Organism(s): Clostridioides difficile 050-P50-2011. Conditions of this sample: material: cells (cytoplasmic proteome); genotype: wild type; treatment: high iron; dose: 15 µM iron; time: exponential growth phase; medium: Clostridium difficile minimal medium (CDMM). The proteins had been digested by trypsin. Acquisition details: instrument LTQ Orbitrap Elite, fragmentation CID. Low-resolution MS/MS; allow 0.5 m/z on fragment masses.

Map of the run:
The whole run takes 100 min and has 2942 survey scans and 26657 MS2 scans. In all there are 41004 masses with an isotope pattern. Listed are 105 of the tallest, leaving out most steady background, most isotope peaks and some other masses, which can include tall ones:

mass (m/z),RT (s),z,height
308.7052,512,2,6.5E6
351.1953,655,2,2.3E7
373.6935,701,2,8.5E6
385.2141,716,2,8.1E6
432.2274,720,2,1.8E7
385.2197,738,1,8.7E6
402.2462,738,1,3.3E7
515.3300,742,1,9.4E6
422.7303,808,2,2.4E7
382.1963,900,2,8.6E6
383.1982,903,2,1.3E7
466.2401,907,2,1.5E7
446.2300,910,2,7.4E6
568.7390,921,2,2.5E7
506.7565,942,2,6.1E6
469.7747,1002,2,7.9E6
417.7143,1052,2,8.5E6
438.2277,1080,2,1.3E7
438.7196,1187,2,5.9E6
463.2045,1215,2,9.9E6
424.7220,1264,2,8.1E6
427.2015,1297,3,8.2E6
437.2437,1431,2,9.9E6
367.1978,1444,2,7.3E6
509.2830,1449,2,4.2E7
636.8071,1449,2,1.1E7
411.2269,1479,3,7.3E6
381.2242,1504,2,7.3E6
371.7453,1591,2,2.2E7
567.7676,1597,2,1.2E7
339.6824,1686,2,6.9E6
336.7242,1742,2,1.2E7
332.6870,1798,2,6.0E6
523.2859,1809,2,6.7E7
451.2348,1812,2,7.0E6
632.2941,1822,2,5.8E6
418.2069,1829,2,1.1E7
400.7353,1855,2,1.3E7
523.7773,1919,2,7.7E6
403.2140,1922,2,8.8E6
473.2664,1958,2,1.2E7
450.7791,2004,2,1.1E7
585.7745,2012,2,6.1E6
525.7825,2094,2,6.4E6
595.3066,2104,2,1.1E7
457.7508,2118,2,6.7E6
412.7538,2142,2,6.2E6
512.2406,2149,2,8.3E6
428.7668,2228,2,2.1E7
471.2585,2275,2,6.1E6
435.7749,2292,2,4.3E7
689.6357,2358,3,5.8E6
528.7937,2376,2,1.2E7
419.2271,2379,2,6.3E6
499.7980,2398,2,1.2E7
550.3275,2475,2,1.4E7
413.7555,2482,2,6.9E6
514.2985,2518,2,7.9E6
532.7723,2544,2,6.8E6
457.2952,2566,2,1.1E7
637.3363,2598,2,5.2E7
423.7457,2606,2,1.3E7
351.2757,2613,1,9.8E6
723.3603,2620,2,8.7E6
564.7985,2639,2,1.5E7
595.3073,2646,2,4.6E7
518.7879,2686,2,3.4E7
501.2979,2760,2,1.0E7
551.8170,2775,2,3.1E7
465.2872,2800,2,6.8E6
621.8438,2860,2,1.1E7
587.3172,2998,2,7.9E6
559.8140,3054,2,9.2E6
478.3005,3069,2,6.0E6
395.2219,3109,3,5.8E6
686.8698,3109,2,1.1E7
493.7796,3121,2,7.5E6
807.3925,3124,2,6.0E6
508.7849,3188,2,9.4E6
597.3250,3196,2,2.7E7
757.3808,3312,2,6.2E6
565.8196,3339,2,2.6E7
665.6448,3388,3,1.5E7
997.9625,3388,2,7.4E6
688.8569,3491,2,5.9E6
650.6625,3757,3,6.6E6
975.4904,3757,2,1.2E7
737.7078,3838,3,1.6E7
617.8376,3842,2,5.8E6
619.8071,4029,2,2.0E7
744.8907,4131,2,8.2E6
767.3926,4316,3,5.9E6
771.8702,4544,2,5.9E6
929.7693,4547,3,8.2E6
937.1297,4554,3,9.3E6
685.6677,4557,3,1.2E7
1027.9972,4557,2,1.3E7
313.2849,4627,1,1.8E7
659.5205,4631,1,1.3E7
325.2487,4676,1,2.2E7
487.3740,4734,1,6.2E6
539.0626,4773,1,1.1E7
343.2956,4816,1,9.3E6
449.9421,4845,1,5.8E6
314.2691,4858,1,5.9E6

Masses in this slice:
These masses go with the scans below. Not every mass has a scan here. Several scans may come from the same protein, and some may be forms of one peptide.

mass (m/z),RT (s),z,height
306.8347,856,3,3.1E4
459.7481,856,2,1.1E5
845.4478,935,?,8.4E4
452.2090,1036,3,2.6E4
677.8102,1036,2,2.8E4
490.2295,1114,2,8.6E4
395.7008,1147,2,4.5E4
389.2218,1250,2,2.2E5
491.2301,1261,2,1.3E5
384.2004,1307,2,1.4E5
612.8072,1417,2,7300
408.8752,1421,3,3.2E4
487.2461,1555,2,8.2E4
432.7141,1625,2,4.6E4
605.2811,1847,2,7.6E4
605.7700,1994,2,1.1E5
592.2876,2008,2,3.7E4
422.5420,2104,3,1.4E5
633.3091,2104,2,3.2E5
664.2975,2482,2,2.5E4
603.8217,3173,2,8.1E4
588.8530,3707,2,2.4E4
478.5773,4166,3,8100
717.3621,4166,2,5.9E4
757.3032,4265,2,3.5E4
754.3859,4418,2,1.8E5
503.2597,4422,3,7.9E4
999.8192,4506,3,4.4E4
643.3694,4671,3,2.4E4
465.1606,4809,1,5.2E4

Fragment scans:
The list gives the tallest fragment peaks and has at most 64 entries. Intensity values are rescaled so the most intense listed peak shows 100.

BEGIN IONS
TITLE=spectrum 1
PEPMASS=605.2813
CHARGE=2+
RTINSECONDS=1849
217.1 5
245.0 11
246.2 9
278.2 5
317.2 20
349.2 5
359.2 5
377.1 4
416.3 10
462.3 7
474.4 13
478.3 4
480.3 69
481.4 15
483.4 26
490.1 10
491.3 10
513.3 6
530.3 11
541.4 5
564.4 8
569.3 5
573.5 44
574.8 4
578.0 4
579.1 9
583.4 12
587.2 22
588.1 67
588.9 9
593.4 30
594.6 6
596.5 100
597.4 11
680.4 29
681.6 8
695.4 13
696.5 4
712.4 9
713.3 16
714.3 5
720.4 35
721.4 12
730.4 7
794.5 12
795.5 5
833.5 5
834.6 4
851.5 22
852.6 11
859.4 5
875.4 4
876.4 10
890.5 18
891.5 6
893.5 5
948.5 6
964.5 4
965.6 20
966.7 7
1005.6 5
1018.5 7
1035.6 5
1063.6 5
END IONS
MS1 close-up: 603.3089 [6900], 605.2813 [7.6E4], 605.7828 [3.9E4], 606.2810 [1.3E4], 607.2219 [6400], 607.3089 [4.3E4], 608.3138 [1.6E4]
Fragment matches:
- 317.2: y3
- 480.3: y4
- 593.4: y5
- 680.4: y6
- 794.5: y7
- 851.5: y8
- 965.6: y9
- 483.4: y9++
- 245.0: b2
- 359.2: b3
- 416.3: b4
- 530.3: b5
- 730.4: b7
- 893.5: b8
- 964.5: b9
- 1035.6: b10
- 462.3: y4-H2O
- 833.5: y8-H2O
- 948.5: y9-NH3
- 474.4: y9-H2O++
- 513.3: b5-NH3
- 712.4: b7-H2O
- 713.3: b7-NH3
- 875.4: b8-H2O
- 876.4: b8-NH3
- 1018.5: b10-NH3
- 217.1: a2
- 596.5: parent-H2O++
- 481.4: y4 isotope
- 594.6: y5 isotope
- 681.6: y6 isotope
- 714.3: b7-NH3 isotope
- 795.5: y7 isotope
- 852.6: y8 isotope
- 966.7: y9 isotope
Top candidate: DENGNSIYAAR, 99%
Source protein: Cell wall hydrolase (lytG_1, A0AB74R0U8)

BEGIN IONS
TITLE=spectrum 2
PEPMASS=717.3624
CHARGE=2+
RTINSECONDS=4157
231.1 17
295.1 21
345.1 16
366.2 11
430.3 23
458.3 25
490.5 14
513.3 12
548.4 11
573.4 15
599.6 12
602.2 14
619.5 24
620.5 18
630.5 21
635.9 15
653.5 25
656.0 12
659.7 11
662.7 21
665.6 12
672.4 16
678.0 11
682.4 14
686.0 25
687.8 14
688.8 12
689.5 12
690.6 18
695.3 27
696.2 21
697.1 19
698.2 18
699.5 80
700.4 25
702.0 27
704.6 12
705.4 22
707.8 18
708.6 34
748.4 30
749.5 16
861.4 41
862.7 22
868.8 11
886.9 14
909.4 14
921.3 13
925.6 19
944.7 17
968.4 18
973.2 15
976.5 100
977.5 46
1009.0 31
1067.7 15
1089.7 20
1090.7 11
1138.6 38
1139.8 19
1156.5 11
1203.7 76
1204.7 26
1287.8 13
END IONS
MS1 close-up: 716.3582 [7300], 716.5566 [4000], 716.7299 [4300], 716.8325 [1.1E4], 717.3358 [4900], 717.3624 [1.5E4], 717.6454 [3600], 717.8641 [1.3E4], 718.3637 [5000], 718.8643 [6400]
Fragment matches:
- 490.5: y4
- 619.5: y5
- 748.4: y6
- 861.4: y7
- 976.5: y8
- 1089.7: y9
- 1203.7: y10
- 231.1: b2
- 345.1: b3
- 458.3: b4
- 573.4: b5
- 1287.8: b11
- 1156.5: b10-H2O
- 430.3: a4
- 708.6: parent-H2O++
- 749.5: y6 isotope
- 977.5: y8 isotope
- 1090.7: y9 isotope
- 1204.7: y10 isotope
Top candidate: TENLDLEEMVLK, 99%
Source protein: Flagellar protein FliL (fliL, A0AB74R2K3)

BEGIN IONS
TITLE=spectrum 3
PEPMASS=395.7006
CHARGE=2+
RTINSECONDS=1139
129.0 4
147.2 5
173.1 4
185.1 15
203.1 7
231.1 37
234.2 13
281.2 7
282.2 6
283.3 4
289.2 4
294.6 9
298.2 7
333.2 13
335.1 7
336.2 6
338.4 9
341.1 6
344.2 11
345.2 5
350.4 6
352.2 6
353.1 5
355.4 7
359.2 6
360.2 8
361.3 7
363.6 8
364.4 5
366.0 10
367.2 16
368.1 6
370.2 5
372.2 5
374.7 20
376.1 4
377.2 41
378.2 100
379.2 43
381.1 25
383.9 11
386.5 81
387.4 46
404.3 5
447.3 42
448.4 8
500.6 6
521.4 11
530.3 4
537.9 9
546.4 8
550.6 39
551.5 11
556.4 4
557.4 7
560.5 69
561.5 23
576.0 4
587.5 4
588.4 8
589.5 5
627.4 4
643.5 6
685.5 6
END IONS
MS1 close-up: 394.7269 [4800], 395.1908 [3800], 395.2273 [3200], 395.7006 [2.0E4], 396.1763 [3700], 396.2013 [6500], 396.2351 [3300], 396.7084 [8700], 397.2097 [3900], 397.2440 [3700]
Fragment matches:
- 147.2: y1
- 234.2: y2
- 333.2: y3
- 447.3: y4
- 560.5: y5
- 338.4: y6++
- 231.1: b2
- 344.2: b3
- 557.4: b5
- 203.1: a2
- 386.5: parent-H2O++
- 448.4: y4 isotope
- 561.5: y5 isotope
Top candidate: DDINVSK, 90%
Source protein: Cell wall hydrolase (lytG_1, A0AB74R0U8)

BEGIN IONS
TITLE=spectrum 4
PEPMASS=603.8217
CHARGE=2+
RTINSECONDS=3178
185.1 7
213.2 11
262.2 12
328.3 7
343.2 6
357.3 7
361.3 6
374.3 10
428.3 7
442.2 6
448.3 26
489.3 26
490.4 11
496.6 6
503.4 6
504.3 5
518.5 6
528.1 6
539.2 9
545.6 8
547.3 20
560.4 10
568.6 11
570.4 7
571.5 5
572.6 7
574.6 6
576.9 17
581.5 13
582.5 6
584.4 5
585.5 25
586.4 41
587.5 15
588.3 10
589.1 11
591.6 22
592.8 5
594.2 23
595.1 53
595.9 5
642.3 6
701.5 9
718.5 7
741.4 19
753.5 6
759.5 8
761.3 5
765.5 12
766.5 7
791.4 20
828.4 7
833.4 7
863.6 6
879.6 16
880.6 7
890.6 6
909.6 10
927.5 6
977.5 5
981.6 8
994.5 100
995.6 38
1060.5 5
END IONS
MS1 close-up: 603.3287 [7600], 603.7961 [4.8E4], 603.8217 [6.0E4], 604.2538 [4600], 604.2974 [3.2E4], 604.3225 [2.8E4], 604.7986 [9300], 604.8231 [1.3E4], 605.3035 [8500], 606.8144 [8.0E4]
Fragment matches:
- 374.3: y3
- 489.3: y4
- 765.5: y6
- 879.6: y7
- 994.5: y8
- 547.3: y9++
- 213.2: b2
- 328.3: b3
- 442.2: b4
- 718.5: b6
- 833.4: b7
- 1060.5: b9
- 357.3: y3-NH3
- 584.4: y5-H2O
- 977.5: y8-NH3
- 595.1: parent-H2O++
- 490.4: y4 isotope
- 766.5: y6 isotope
- 880.6: y7 isotope
- 995.6: y8 isotope
Top candidate: LVDNYIDNLK, 99%
Source protein: Cell wall hydrolase (lytG_1, A0AB74R0U8)

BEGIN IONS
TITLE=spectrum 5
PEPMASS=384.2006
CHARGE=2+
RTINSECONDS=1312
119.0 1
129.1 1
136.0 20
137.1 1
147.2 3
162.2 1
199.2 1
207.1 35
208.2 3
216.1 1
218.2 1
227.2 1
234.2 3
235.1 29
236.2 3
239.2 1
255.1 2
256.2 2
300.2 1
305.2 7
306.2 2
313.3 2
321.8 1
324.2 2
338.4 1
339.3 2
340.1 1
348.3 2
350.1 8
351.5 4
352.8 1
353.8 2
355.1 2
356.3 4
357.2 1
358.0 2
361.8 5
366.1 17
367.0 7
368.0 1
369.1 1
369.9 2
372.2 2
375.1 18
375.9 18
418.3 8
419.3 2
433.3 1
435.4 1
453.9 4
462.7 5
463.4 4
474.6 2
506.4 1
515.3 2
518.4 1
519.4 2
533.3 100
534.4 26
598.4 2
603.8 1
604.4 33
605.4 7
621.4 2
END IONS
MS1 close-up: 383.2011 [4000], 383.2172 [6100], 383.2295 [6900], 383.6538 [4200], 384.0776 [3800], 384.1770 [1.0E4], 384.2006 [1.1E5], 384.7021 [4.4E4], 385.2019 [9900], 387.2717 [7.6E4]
Fragment matches:
- 147.2: y1
- 234.2: y2
- 305.2: y3
- 418.3: y4
- 533.3: y5
- 604.4: y6
- 235.1: b2
- 350.1: b3
- 463.4: b4
- 515.3: y5-H2O
- 207.1: a2
- 375.1: parent-H2O++
- 419.3: y4 isotope
- 605.4: y6 isotope
Top candidate: YADLASK, 99%
Source protein: Cell wall hydrolase (lytG_1, A0AB74R0U8)

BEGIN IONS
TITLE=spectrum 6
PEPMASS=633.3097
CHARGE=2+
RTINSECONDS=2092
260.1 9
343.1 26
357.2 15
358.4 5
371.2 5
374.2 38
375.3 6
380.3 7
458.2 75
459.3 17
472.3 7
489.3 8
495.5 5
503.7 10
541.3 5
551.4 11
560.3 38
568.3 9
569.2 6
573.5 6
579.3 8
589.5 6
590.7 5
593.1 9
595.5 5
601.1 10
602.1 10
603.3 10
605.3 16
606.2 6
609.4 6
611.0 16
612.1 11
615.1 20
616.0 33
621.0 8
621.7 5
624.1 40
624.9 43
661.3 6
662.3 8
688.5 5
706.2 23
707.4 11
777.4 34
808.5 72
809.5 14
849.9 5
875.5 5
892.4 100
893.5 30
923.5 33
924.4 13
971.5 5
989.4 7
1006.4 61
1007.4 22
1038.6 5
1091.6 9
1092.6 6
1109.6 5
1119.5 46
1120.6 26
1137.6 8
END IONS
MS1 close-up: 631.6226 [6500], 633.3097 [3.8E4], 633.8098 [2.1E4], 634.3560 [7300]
Fragment matches:
- 260.1: y2
- 374.2: y3
- 489.3: y4
- 560.3: y5
- 661.3: y6
- 808.5: y7
- 923.5: y8
- 1038.6: y9
- 1109.6: y10
- 343.1: b3
- 458.2: b4
- 605.3: b5
- 706.2: b6
- 777.4: b7
- 892.4: b8
- 1006.4: b9
- 503.7: b9++
- 1119.5: b10
- 357.2: y3-NH3
- 472.3: y4-NH3
- 875.5: b8-NH3
- 989.4: b9-NH3
- 1091.6: a10 or y10-H2O
- 624.1: parent-H2O++
- 375.3: y3 isotope
- 459.3: b4 isotope
- 606.2: b5 isotope
- 707.4: b6 isotope
- 809.5: y7 isotope
- 893.5: b8 isotope
- 924.4: y8 isotope
- 1007.4: b9 isotope
- 1120.6: b10 isotope
Top candidate: RADDFTADNLK, 99%
Source protein: Flagellar protein FliL (fliL, A0AB74R2K3)

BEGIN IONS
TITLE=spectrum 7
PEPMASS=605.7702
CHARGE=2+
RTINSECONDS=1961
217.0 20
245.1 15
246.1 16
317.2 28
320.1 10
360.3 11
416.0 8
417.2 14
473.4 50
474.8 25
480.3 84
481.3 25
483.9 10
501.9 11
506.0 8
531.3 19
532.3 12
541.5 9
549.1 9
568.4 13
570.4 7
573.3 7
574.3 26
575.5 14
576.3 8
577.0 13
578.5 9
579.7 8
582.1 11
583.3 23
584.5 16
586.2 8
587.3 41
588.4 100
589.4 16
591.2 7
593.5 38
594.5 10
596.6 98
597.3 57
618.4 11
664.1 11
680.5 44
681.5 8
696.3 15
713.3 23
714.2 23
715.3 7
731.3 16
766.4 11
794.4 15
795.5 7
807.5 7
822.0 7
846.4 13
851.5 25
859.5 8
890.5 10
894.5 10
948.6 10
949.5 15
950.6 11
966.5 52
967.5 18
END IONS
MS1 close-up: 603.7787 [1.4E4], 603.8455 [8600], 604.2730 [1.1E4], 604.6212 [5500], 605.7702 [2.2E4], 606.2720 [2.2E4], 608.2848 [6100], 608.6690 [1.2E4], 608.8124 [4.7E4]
Against scan 1, the neutral mass is about 0.98 Da heavier. Shared peaks include that scan's b2, y3, y4, y5, y6, y7, y8 and y9++.
Fragment matches:
- 246.1: y2
- 317.2: y3
- 480.3: y4
- 593.5: y5
- 680.5: y6
- 794.4: y7
- 851.5: y8
- 966.5: y9
- 483.9: y9++
- 245.1: b2
- 417.2: b4
- 531.3: b5
- 618.4: b6
- 731.3: b7
- 894.5: b8
- 949.5: y9-NH3
- 713.3: b7-H2O
- 596.6: parent-H2O++
- 481.3: y4 isotope
- 594.5: y5 isotope
- 681.5: y6 isotope
- 795.5: y7 isotope
- 950.6: y9-NH3 isotope
- 967.5: y9 isotope
Top candidate: DEN[Deamidated]GNSIYAAR, 99%
Source protein: Cell wall hydrolase (lytG_1, A0AB74R0U8)

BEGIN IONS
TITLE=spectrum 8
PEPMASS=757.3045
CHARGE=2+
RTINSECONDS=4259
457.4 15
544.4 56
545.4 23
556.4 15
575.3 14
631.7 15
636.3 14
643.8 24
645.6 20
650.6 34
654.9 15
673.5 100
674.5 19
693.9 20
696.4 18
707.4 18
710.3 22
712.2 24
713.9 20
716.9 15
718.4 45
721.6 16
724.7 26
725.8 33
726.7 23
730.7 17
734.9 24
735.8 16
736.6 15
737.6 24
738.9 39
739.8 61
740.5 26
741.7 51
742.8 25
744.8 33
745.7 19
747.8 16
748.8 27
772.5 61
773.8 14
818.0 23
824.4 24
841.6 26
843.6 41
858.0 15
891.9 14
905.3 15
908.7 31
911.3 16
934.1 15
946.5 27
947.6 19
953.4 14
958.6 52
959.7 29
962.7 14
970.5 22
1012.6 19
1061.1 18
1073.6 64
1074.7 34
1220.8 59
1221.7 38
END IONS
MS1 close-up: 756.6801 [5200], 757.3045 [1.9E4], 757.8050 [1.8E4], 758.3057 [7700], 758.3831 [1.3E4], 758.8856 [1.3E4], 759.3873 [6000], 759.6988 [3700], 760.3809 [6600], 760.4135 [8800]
Fragment matches: nothing assigned
Top candidate: unassigned

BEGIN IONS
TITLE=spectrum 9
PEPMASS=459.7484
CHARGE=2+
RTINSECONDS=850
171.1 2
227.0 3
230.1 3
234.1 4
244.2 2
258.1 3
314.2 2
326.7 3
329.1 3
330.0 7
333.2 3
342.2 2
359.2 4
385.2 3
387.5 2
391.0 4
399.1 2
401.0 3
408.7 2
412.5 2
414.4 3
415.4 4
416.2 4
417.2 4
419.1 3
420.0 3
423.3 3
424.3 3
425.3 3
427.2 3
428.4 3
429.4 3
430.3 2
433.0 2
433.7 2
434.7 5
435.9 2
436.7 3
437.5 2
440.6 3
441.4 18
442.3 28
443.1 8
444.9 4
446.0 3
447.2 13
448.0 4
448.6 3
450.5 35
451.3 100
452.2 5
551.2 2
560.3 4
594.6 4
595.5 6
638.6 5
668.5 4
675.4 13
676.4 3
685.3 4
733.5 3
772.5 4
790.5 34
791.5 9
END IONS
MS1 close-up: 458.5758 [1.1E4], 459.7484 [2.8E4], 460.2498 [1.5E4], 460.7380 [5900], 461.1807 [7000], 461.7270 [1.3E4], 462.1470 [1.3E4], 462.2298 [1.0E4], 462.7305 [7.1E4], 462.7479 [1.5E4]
Compared with scan 3, this peptide measures about 128.10 Da heavier. Recurring here: scan 3's y2, y3, y4 and y5. Shifted by that mass: scan 3's b2 to 359.2 (b3 here), b5 to 685.3 (b6 here).
Fragment matches:
- 234.1: y2
- 333.2: y3
- 447.2: y4
- 560.3: y5
- 675.4: y6
- 790.5: y7
- 244.2: b2
- 359.2: b3
- 685.3: b6
- 227.0: b2-NH3
- 342.2: b3-NH3
- 450.5: parent-H2O++
- 676.4: y6 isotope
- 791.5: y7 isotope
Top candidate: KDDINVSK, 99%
Source protein: Cell wall hydrolase (lytG_1, A0AB74R0U8)

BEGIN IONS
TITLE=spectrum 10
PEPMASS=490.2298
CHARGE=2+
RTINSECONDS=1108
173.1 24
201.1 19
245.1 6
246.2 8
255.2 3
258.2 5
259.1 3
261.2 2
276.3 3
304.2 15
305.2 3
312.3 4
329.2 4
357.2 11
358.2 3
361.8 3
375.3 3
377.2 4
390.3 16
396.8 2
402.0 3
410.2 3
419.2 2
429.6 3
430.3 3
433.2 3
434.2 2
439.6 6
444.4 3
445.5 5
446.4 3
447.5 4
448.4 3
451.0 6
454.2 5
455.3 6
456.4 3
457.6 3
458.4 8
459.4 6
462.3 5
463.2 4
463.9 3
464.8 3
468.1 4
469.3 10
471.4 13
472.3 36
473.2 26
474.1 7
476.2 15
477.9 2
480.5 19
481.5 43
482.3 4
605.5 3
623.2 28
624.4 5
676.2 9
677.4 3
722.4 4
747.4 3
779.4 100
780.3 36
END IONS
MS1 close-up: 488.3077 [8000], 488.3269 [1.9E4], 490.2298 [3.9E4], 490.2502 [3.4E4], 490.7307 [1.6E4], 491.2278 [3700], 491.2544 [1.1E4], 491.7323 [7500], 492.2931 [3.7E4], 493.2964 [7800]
Fragment matches:
- 304.2: y2
- 419.2: y3
- 476.2: y4
- 623.2: y5
- 722.4: y6
- 779.4: y7
- 390.3: y7++
- 201.1: b2
- 258.2: b3
- 357.2: b4
- 676.2: b7
- 173.1: a2
- 481.5: parent-H2O++
- 358.2: b4 isotope
- 624.4: y5 isotope
- 677.4: b7 isotope
- 780.3: y7 isotope
Top candidate: TVGVM[Oxidation]GDER, 99%
Source protein: GMP synthase [glutamine-hydrolyzing] (guaA, Q18CT8)

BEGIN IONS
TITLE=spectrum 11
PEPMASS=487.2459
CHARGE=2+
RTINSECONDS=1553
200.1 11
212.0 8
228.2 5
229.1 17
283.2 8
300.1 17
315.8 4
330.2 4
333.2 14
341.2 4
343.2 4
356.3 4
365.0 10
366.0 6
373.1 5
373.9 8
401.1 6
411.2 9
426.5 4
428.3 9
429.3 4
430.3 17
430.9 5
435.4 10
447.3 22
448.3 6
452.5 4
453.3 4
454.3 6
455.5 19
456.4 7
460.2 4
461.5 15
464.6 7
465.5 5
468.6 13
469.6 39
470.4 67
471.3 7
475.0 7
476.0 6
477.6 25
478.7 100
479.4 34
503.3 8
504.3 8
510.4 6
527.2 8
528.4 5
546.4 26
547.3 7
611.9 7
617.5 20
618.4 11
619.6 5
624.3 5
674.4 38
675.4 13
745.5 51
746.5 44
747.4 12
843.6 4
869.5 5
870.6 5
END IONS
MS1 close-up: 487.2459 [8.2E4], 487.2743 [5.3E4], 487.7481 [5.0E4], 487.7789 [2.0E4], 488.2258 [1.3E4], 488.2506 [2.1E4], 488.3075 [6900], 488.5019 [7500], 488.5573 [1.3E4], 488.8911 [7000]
Fragment matches:
- 333.2: y2
- 447.3: y3
- 546.4: y4
- 674.4: y5
- 745.5: y6
- 229.1: b2
- 300.1: b3
- 428.3: b4
- 527.2: b5
- 212.0: b2-NH3
- 283.2: b3-NH3
- 411.2: b4-NH3
- 624.3: b6-NH3
- 430.3: y3-NH3 or y7++
- 478.7: parent-H2O++
- 448.3: y3 isotope
- 547.3: y4 isotope
- 675.4: y5 isotope
Top candidate: NNAQVNWK, 99%
Source protein: Cell wall hydrolase (lytG_1, A0AB74R0U8)

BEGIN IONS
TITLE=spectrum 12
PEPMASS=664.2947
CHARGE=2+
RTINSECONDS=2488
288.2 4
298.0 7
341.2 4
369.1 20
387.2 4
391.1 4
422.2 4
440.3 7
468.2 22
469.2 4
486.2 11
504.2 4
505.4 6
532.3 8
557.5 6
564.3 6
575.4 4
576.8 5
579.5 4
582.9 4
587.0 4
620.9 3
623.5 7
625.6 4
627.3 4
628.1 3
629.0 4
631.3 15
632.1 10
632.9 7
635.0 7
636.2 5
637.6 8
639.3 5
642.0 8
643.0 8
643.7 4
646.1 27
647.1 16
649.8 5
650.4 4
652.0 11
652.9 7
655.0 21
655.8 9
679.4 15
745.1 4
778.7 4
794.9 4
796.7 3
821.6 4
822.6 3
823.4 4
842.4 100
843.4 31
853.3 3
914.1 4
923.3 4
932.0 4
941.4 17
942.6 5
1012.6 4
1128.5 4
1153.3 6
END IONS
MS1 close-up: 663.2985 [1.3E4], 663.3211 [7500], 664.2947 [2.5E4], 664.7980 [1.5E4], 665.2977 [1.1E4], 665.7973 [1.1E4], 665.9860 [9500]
Fragment matches:
- 288.2: y2
- 532.3: y4
- 679.4: y5
- 842.4: y6
- 941.4: y7
- 564.3: y9++
- 387.2: b4
- 486.2: b5
- 298.0: b3-H2O
- 369.1: b4-H2O
- 468.2: b5-H2O
- 631.3: b6-H2O
- 469.2: b5-H2O isotope
- 843.4: y6 isotope
- 942.6: y7 isotope
Top candidate: EADAVYM[Oxidation]DELR, 99%
Source protein: GMP synthase [glutamine-hydrolyzing] (guaA, Q18CT8)

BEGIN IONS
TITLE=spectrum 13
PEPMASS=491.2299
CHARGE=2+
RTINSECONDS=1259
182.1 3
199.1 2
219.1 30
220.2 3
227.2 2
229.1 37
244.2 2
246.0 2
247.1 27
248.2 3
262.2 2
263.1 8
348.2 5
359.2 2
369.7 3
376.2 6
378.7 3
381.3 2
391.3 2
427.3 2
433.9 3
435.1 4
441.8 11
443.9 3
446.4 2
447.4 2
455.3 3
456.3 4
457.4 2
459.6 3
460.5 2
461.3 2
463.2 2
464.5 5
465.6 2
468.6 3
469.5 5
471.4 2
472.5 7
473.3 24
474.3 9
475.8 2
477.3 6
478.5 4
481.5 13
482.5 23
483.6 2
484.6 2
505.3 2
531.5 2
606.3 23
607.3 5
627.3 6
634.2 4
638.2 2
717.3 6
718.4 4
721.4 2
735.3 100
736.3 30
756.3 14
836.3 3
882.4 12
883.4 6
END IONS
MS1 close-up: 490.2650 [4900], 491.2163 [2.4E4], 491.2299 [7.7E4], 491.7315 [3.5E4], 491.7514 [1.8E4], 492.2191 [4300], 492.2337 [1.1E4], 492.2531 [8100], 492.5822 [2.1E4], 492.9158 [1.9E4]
Fragment matches:
- 606.3: y5
- 735.3: y6
- 882.4: y7
- 441.8: y7++
- 247.1: b2
- 376.2: b3
- 634.2: b5
- 721.4: b6
- 717.3: y6-H2O
- 229.1: b2-H2O
- 219.1: a2
- 482.5: parent-H2O++
- 607.3: y5 isotope
- 736.3: y6 isotope
- 883.4: y7 isotope
Top candidate: VFEEESNK, 99%
Source protein: GMP synthase [glutamine-hydrolyzing] (guaA, Q18CT8)

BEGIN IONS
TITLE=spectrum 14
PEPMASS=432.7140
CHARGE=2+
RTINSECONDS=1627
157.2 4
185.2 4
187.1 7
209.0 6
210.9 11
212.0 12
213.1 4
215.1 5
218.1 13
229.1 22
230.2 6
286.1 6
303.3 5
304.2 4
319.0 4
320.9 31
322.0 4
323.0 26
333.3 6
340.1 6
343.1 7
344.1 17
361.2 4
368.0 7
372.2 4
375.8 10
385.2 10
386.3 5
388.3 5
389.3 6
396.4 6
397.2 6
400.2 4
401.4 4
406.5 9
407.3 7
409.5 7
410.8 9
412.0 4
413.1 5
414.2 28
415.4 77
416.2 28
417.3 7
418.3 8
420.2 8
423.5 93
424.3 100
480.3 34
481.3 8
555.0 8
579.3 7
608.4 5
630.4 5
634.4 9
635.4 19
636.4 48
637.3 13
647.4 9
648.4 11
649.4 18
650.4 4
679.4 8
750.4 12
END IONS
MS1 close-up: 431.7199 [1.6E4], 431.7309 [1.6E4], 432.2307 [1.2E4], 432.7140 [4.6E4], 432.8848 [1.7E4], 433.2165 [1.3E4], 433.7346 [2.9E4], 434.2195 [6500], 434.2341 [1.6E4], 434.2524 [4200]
Fragment matches:
- 218.1: y2
- 333.3: y3
- 480.3: y4
- 579.3: y5
- 636.4: y6
- 750.4: y7
- 375.8: y7++
- 229.1: b2
- 286.1: b3
- 385.2: b4
- 647.4: b6
- 212.0: b2-NH3
- 630.4: b6-NH3
- 423.5: parent-H2O++
- 481.3: y4 isotope
- 637.3: y6 isotope
Top candidate: NNGVFDAK, 99%
Source protein: Cell wall hydrolase (lytG_1, A0AB74R0U8)

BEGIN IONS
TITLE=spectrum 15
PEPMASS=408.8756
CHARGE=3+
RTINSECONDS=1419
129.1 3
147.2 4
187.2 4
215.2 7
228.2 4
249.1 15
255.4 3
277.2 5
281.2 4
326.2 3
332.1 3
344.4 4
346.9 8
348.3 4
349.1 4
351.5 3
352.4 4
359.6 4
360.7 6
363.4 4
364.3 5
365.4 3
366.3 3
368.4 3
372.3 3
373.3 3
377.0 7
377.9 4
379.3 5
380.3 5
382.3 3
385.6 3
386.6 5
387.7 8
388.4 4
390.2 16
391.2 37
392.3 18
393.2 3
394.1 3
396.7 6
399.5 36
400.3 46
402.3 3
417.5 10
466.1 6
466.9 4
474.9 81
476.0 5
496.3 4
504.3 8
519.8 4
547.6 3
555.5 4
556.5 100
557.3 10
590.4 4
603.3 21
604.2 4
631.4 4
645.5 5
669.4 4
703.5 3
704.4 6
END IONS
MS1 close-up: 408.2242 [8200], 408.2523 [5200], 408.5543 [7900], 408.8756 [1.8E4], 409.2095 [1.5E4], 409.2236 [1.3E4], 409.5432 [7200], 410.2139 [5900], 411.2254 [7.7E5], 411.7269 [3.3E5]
Fragment matches:
- 417.5: y7++
- 474.9: y8++
- 556.5: y9++
Top candidate: IYDDKNESIK, 95%
Source protein: Cell wall hydrolase (lytG_1, A0AB74R0U8)

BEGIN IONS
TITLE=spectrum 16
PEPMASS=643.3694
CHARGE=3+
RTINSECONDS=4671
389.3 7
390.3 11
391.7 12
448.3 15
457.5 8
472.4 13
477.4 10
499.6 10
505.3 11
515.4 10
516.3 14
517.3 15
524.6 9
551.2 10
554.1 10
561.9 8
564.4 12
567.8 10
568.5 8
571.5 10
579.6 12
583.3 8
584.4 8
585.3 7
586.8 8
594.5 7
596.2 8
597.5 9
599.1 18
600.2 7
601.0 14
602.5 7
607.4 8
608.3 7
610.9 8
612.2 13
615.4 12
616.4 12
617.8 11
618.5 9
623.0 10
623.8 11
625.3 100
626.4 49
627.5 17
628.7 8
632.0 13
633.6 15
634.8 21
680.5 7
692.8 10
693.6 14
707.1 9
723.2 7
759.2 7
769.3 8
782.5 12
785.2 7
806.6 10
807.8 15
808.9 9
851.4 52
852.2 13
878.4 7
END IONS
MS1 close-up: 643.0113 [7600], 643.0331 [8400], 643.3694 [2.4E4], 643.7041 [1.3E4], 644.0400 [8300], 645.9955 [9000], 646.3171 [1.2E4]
Fragment matches:
- 390.3: y3
- 477.4: y4
- 564.4: y5
- 806.6: y7
- 759.2: y14++
- 851.4: y16++
- 524.6: b5
- 625.3: b6
- 607.4: b6-H2O
- 693.6: y6 or y13-H2O++
- 626.4: b6 isotope
Top candidate: ILPSITIAQAIIESSWGK isolated at M+1, 98%
Source protein: Cell wall hydrolase (lytG_1, A0AB74R0U8)

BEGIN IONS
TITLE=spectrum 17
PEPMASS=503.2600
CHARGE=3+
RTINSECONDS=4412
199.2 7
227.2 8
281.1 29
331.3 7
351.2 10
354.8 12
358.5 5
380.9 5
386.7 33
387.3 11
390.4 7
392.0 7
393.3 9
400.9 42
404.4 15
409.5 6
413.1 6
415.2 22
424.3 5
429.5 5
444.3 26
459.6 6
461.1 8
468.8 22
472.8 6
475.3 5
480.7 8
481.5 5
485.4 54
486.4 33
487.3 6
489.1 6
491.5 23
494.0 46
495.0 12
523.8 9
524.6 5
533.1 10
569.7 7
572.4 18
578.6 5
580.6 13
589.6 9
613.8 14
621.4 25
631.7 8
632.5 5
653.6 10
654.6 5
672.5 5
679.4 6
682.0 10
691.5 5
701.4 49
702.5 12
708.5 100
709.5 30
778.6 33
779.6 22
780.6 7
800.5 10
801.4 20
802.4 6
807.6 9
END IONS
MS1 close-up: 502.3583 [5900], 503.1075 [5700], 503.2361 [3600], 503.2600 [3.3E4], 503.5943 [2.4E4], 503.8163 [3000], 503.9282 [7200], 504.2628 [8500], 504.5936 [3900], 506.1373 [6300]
Fragment matches:
- 393.3: y3
- 621.4: y5
- 708.5: y6
- 354.8: y6++
- 807.6: y7
- 404.4: y7++
- 468.8: y8++
- 533.1: y9++
- 589.6: y10++
- 653.6: y11++
- 331.3: b3
- 444.3: b4
- 572.4: b5
- 701.4: b6
- 351.2: b6++
- 800.5: b7
- 400.9: b7++
- 691.5: y6-NH3
- 702.5: b6 isotope
- 709.5: y6 isotope
Top candidate: DSQIQEVSDLFVK, 99%
Source protein: Cell wall hydrolase (lytG_1, A0AB74R0U8)

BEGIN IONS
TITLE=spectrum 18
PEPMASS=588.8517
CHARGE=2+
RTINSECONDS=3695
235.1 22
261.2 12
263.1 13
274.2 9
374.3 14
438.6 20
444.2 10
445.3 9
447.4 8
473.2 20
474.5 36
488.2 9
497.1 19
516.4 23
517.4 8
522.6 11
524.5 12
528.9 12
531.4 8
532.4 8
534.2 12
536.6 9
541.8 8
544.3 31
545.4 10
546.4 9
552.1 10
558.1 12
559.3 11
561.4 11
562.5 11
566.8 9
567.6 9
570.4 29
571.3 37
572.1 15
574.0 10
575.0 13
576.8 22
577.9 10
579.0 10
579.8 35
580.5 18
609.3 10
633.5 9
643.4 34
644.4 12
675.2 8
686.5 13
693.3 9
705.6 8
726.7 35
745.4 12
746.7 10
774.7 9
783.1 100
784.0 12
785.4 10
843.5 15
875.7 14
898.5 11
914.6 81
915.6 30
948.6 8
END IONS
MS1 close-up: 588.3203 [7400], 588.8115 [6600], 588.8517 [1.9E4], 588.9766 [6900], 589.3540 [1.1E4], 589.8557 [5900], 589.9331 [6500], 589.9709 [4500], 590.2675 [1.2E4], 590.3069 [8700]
Fragment matches:
- 261.2: y2
- 374.3: y3
- 473.2: y4
- 544.3: y5
- 643.4: y6
- 843.5: y8
- 914.6: y9
- 263.1: b2
- 534.2: b5
- 235.1: a2
- 579.8: parent-H2O++
- 545.4: y5 isotope
- 644.4: y6 isotope
- 915.6: y9 isotope
Top candidate: YVASIVAVLNK, 99%
Source protein: Cell wall hydrolase (lytG_1, A0AB74R0U8)

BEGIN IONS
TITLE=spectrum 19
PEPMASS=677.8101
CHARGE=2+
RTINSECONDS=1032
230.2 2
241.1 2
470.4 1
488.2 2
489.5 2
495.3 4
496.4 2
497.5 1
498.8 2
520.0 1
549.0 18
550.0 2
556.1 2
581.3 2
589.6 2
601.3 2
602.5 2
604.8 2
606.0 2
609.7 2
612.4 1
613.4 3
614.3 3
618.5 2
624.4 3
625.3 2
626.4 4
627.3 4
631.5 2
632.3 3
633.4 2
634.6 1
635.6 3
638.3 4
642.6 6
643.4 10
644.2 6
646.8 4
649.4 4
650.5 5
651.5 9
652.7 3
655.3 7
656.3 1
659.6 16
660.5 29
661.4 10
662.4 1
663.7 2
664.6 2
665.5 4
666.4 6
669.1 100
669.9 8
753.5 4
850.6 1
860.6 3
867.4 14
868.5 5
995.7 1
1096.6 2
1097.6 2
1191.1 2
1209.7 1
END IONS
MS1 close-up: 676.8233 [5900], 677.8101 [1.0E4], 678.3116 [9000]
Fragment matches:
- 495.3: y4
- 624.4: y5
- 753.5: y6
- 867.4: y7
- 549.0: y9++
- 613.4: y10++
- 488.2: b4
- 860.6: b7
- 669.1: parent-H2O++
- 868.5: y7 isotope
Top candidate: EETKNEENFSK, 99%
Source protein: Phosphoglycerate kinase (pgk, Q181T8)

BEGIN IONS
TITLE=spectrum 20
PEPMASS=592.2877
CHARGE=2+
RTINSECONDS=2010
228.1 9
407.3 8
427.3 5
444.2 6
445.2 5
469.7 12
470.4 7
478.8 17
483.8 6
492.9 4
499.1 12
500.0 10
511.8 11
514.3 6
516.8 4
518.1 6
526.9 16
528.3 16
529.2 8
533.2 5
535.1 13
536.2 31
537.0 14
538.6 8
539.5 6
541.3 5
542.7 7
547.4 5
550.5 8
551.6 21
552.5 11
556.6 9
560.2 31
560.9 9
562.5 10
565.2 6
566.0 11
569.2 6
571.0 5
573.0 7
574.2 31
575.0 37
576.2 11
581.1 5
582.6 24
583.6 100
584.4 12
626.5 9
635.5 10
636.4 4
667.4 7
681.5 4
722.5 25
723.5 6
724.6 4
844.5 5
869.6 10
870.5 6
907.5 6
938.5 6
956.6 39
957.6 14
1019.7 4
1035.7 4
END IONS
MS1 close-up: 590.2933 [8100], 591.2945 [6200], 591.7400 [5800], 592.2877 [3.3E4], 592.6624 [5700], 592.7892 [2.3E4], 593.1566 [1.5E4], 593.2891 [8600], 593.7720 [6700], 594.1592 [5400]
Fragment matches:
- 407.3: y3
- 635.5: y5
- 722.5: y6
- 869.6: y7
- 956.6: y8
- 478.8: y8++
- 228.1: b2
- 938.5: y8-H2O
- 526.9: y9-H2O++
- 444.2: b4-H2O
- 907.5: b8-NH3
- 536.2: y4 or y9++
- 583.6: parent-H2O++
- 636.4: y5 isotope
- 723.5: y6 isotope
- 870.5: y7 isotope
- 957.6: y8 isotope
Top candidate: LNSM[Oxidation]SVEM[Oxidation]LK, 99%
Source protein: ABC transporter permease (NCTC13307_02759, A0A381IB81)

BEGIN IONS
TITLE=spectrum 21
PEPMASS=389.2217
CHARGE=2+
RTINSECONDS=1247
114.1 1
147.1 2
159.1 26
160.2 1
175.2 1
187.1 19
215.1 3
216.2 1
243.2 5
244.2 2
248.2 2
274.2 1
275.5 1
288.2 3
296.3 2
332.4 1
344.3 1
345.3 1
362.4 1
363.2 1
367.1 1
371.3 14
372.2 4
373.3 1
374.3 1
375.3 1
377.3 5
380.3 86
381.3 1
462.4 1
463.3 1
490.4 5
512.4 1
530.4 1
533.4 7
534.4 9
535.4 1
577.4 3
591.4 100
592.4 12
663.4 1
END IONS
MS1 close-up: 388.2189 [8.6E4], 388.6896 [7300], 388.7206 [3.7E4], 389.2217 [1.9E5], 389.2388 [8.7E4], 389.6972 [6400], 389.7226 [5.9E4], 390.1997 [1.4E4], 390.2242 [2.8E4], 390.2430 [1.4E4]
Fragment matches:
- 248.2: y2
- 377.3: y3
- 490.4: y4
- 591.4: y5
- 296.3: y5++
- 187.1: b2
- 288.2: b3
- 159.1: a2
- 380.3: parent-H2O++
- 592.4: y5 isotope
Top candidate: SVTLETK, 99%
Source protein: Cell wall hydrolase (lytG_1, A0AB74R0U8)

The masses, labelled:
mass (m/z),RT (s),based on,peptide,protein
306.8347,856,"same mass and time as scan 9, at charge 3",KDDINVSK,Cell wall hydrolase (A0AB74R0U8)
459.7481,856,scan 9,KDDINVSK,Cell wall hydrolase (A0AB74R0U8)
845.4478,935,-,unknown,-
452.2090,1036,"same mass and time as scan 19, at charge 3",EETKNEENFSK,pgk
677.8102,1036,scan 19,EETKNEENFSK,pgk
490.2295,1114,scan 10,TVGVM[Oxidation]GDER,guaA
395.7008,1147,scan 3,DDINVSK,Cell wall hydrolase (A0AB74R0U8)
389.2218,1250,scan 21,SVTLETK,Cell wall hydrolase (A0AB74R0U8)
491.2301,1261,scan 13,VFEEESNK,guaA
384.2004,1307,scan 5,YADLASK,Cell wall hydrolase (A0AB74R0U8)
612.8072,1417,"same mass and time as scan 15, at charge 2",IYDDKNESIK,Cell wall hydrolase (A0AB74R0U8)
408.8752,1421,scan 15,IYDDKNESIK,Cell wall hydrolase (A0AB74R0U8)
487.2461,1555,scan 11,NNAQVNWK,Cell wall hydrolase (A0AB74R0U8)
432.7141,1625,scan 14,NNGVFDAK,Cell wall hydrolase (A0AB74R0U8)
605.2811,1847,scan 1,DENGNSIYAAR,Cell wall hydrolase (A0AB74R0U8)
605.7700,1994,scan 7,DEN[Deamidated]GNSIYAAR,Cell wall hydrolase (A0AB74R0U8)
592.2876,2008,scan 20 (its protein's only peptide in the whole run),LNSM[Oxidation]SVEM[Oxidation]LK,ABC transporter permease (A0A381IB81) (rests on one peptide)
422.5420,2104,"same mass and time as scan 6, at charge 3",RADDFTADNLK,fliL
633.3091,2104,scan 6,RADDFTADNLK,fliL
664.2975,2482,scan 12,EADAVYM[Oxidation]DELR,guaA
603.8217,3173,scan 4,LVDNYIDNLK,Cell wall hydrolase (A0AB74R0U8)
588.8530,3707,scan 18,YVASIVAVLNK,Cell wall hydrolase (A0AB74R0U8)
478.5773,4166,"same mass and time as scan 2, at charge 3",TENLDLEEMVLK,fliL
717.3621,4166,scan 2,TENLDLEEMVLK,fliL
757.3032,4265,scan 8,unknown,-
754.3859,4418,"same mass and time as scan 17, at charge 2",DSQIQEVSDLFVK,Cell wall hydrolase (A0AB74R0U8)
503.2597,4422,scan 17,DSQIQEVSDLFVK,Cell wall hydrolase (A0AB74R0U8)
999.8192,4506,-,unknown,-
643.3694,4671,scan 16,ILPSITIAQAIIESSWGK isolated at M+1,Cell wall hydrolase (A0AB74R0U8)
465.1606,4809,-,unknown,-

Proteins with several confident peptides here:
- Scans 1, 3, 4, 5, 7, 9, 11, 14, 15, 16, 17, 18 and 21: 12 peptides of Cell wall hydrolase (lytG_1, A0AB74R0U8). These scans cover residues 31-38, 42-67, 75-87, 114-123, 158-175, 198-204, 217-226, 240-247 and 266-276 of its 297 residues.
- Scans 2 and 6: 2 peptides of Flagellar protein FliL (fliL, A0AB74R2K3). These scans cover residues 53-64 and 107-117 of its 147 residues.
- Scans 10, 12 and 13: 3 peptides of GMP synthase [glutamine-hydrolyzing] (guaA, Q18CT8). These scans cover residues 306-313, 412-422 and 442-450 of its 511 residues.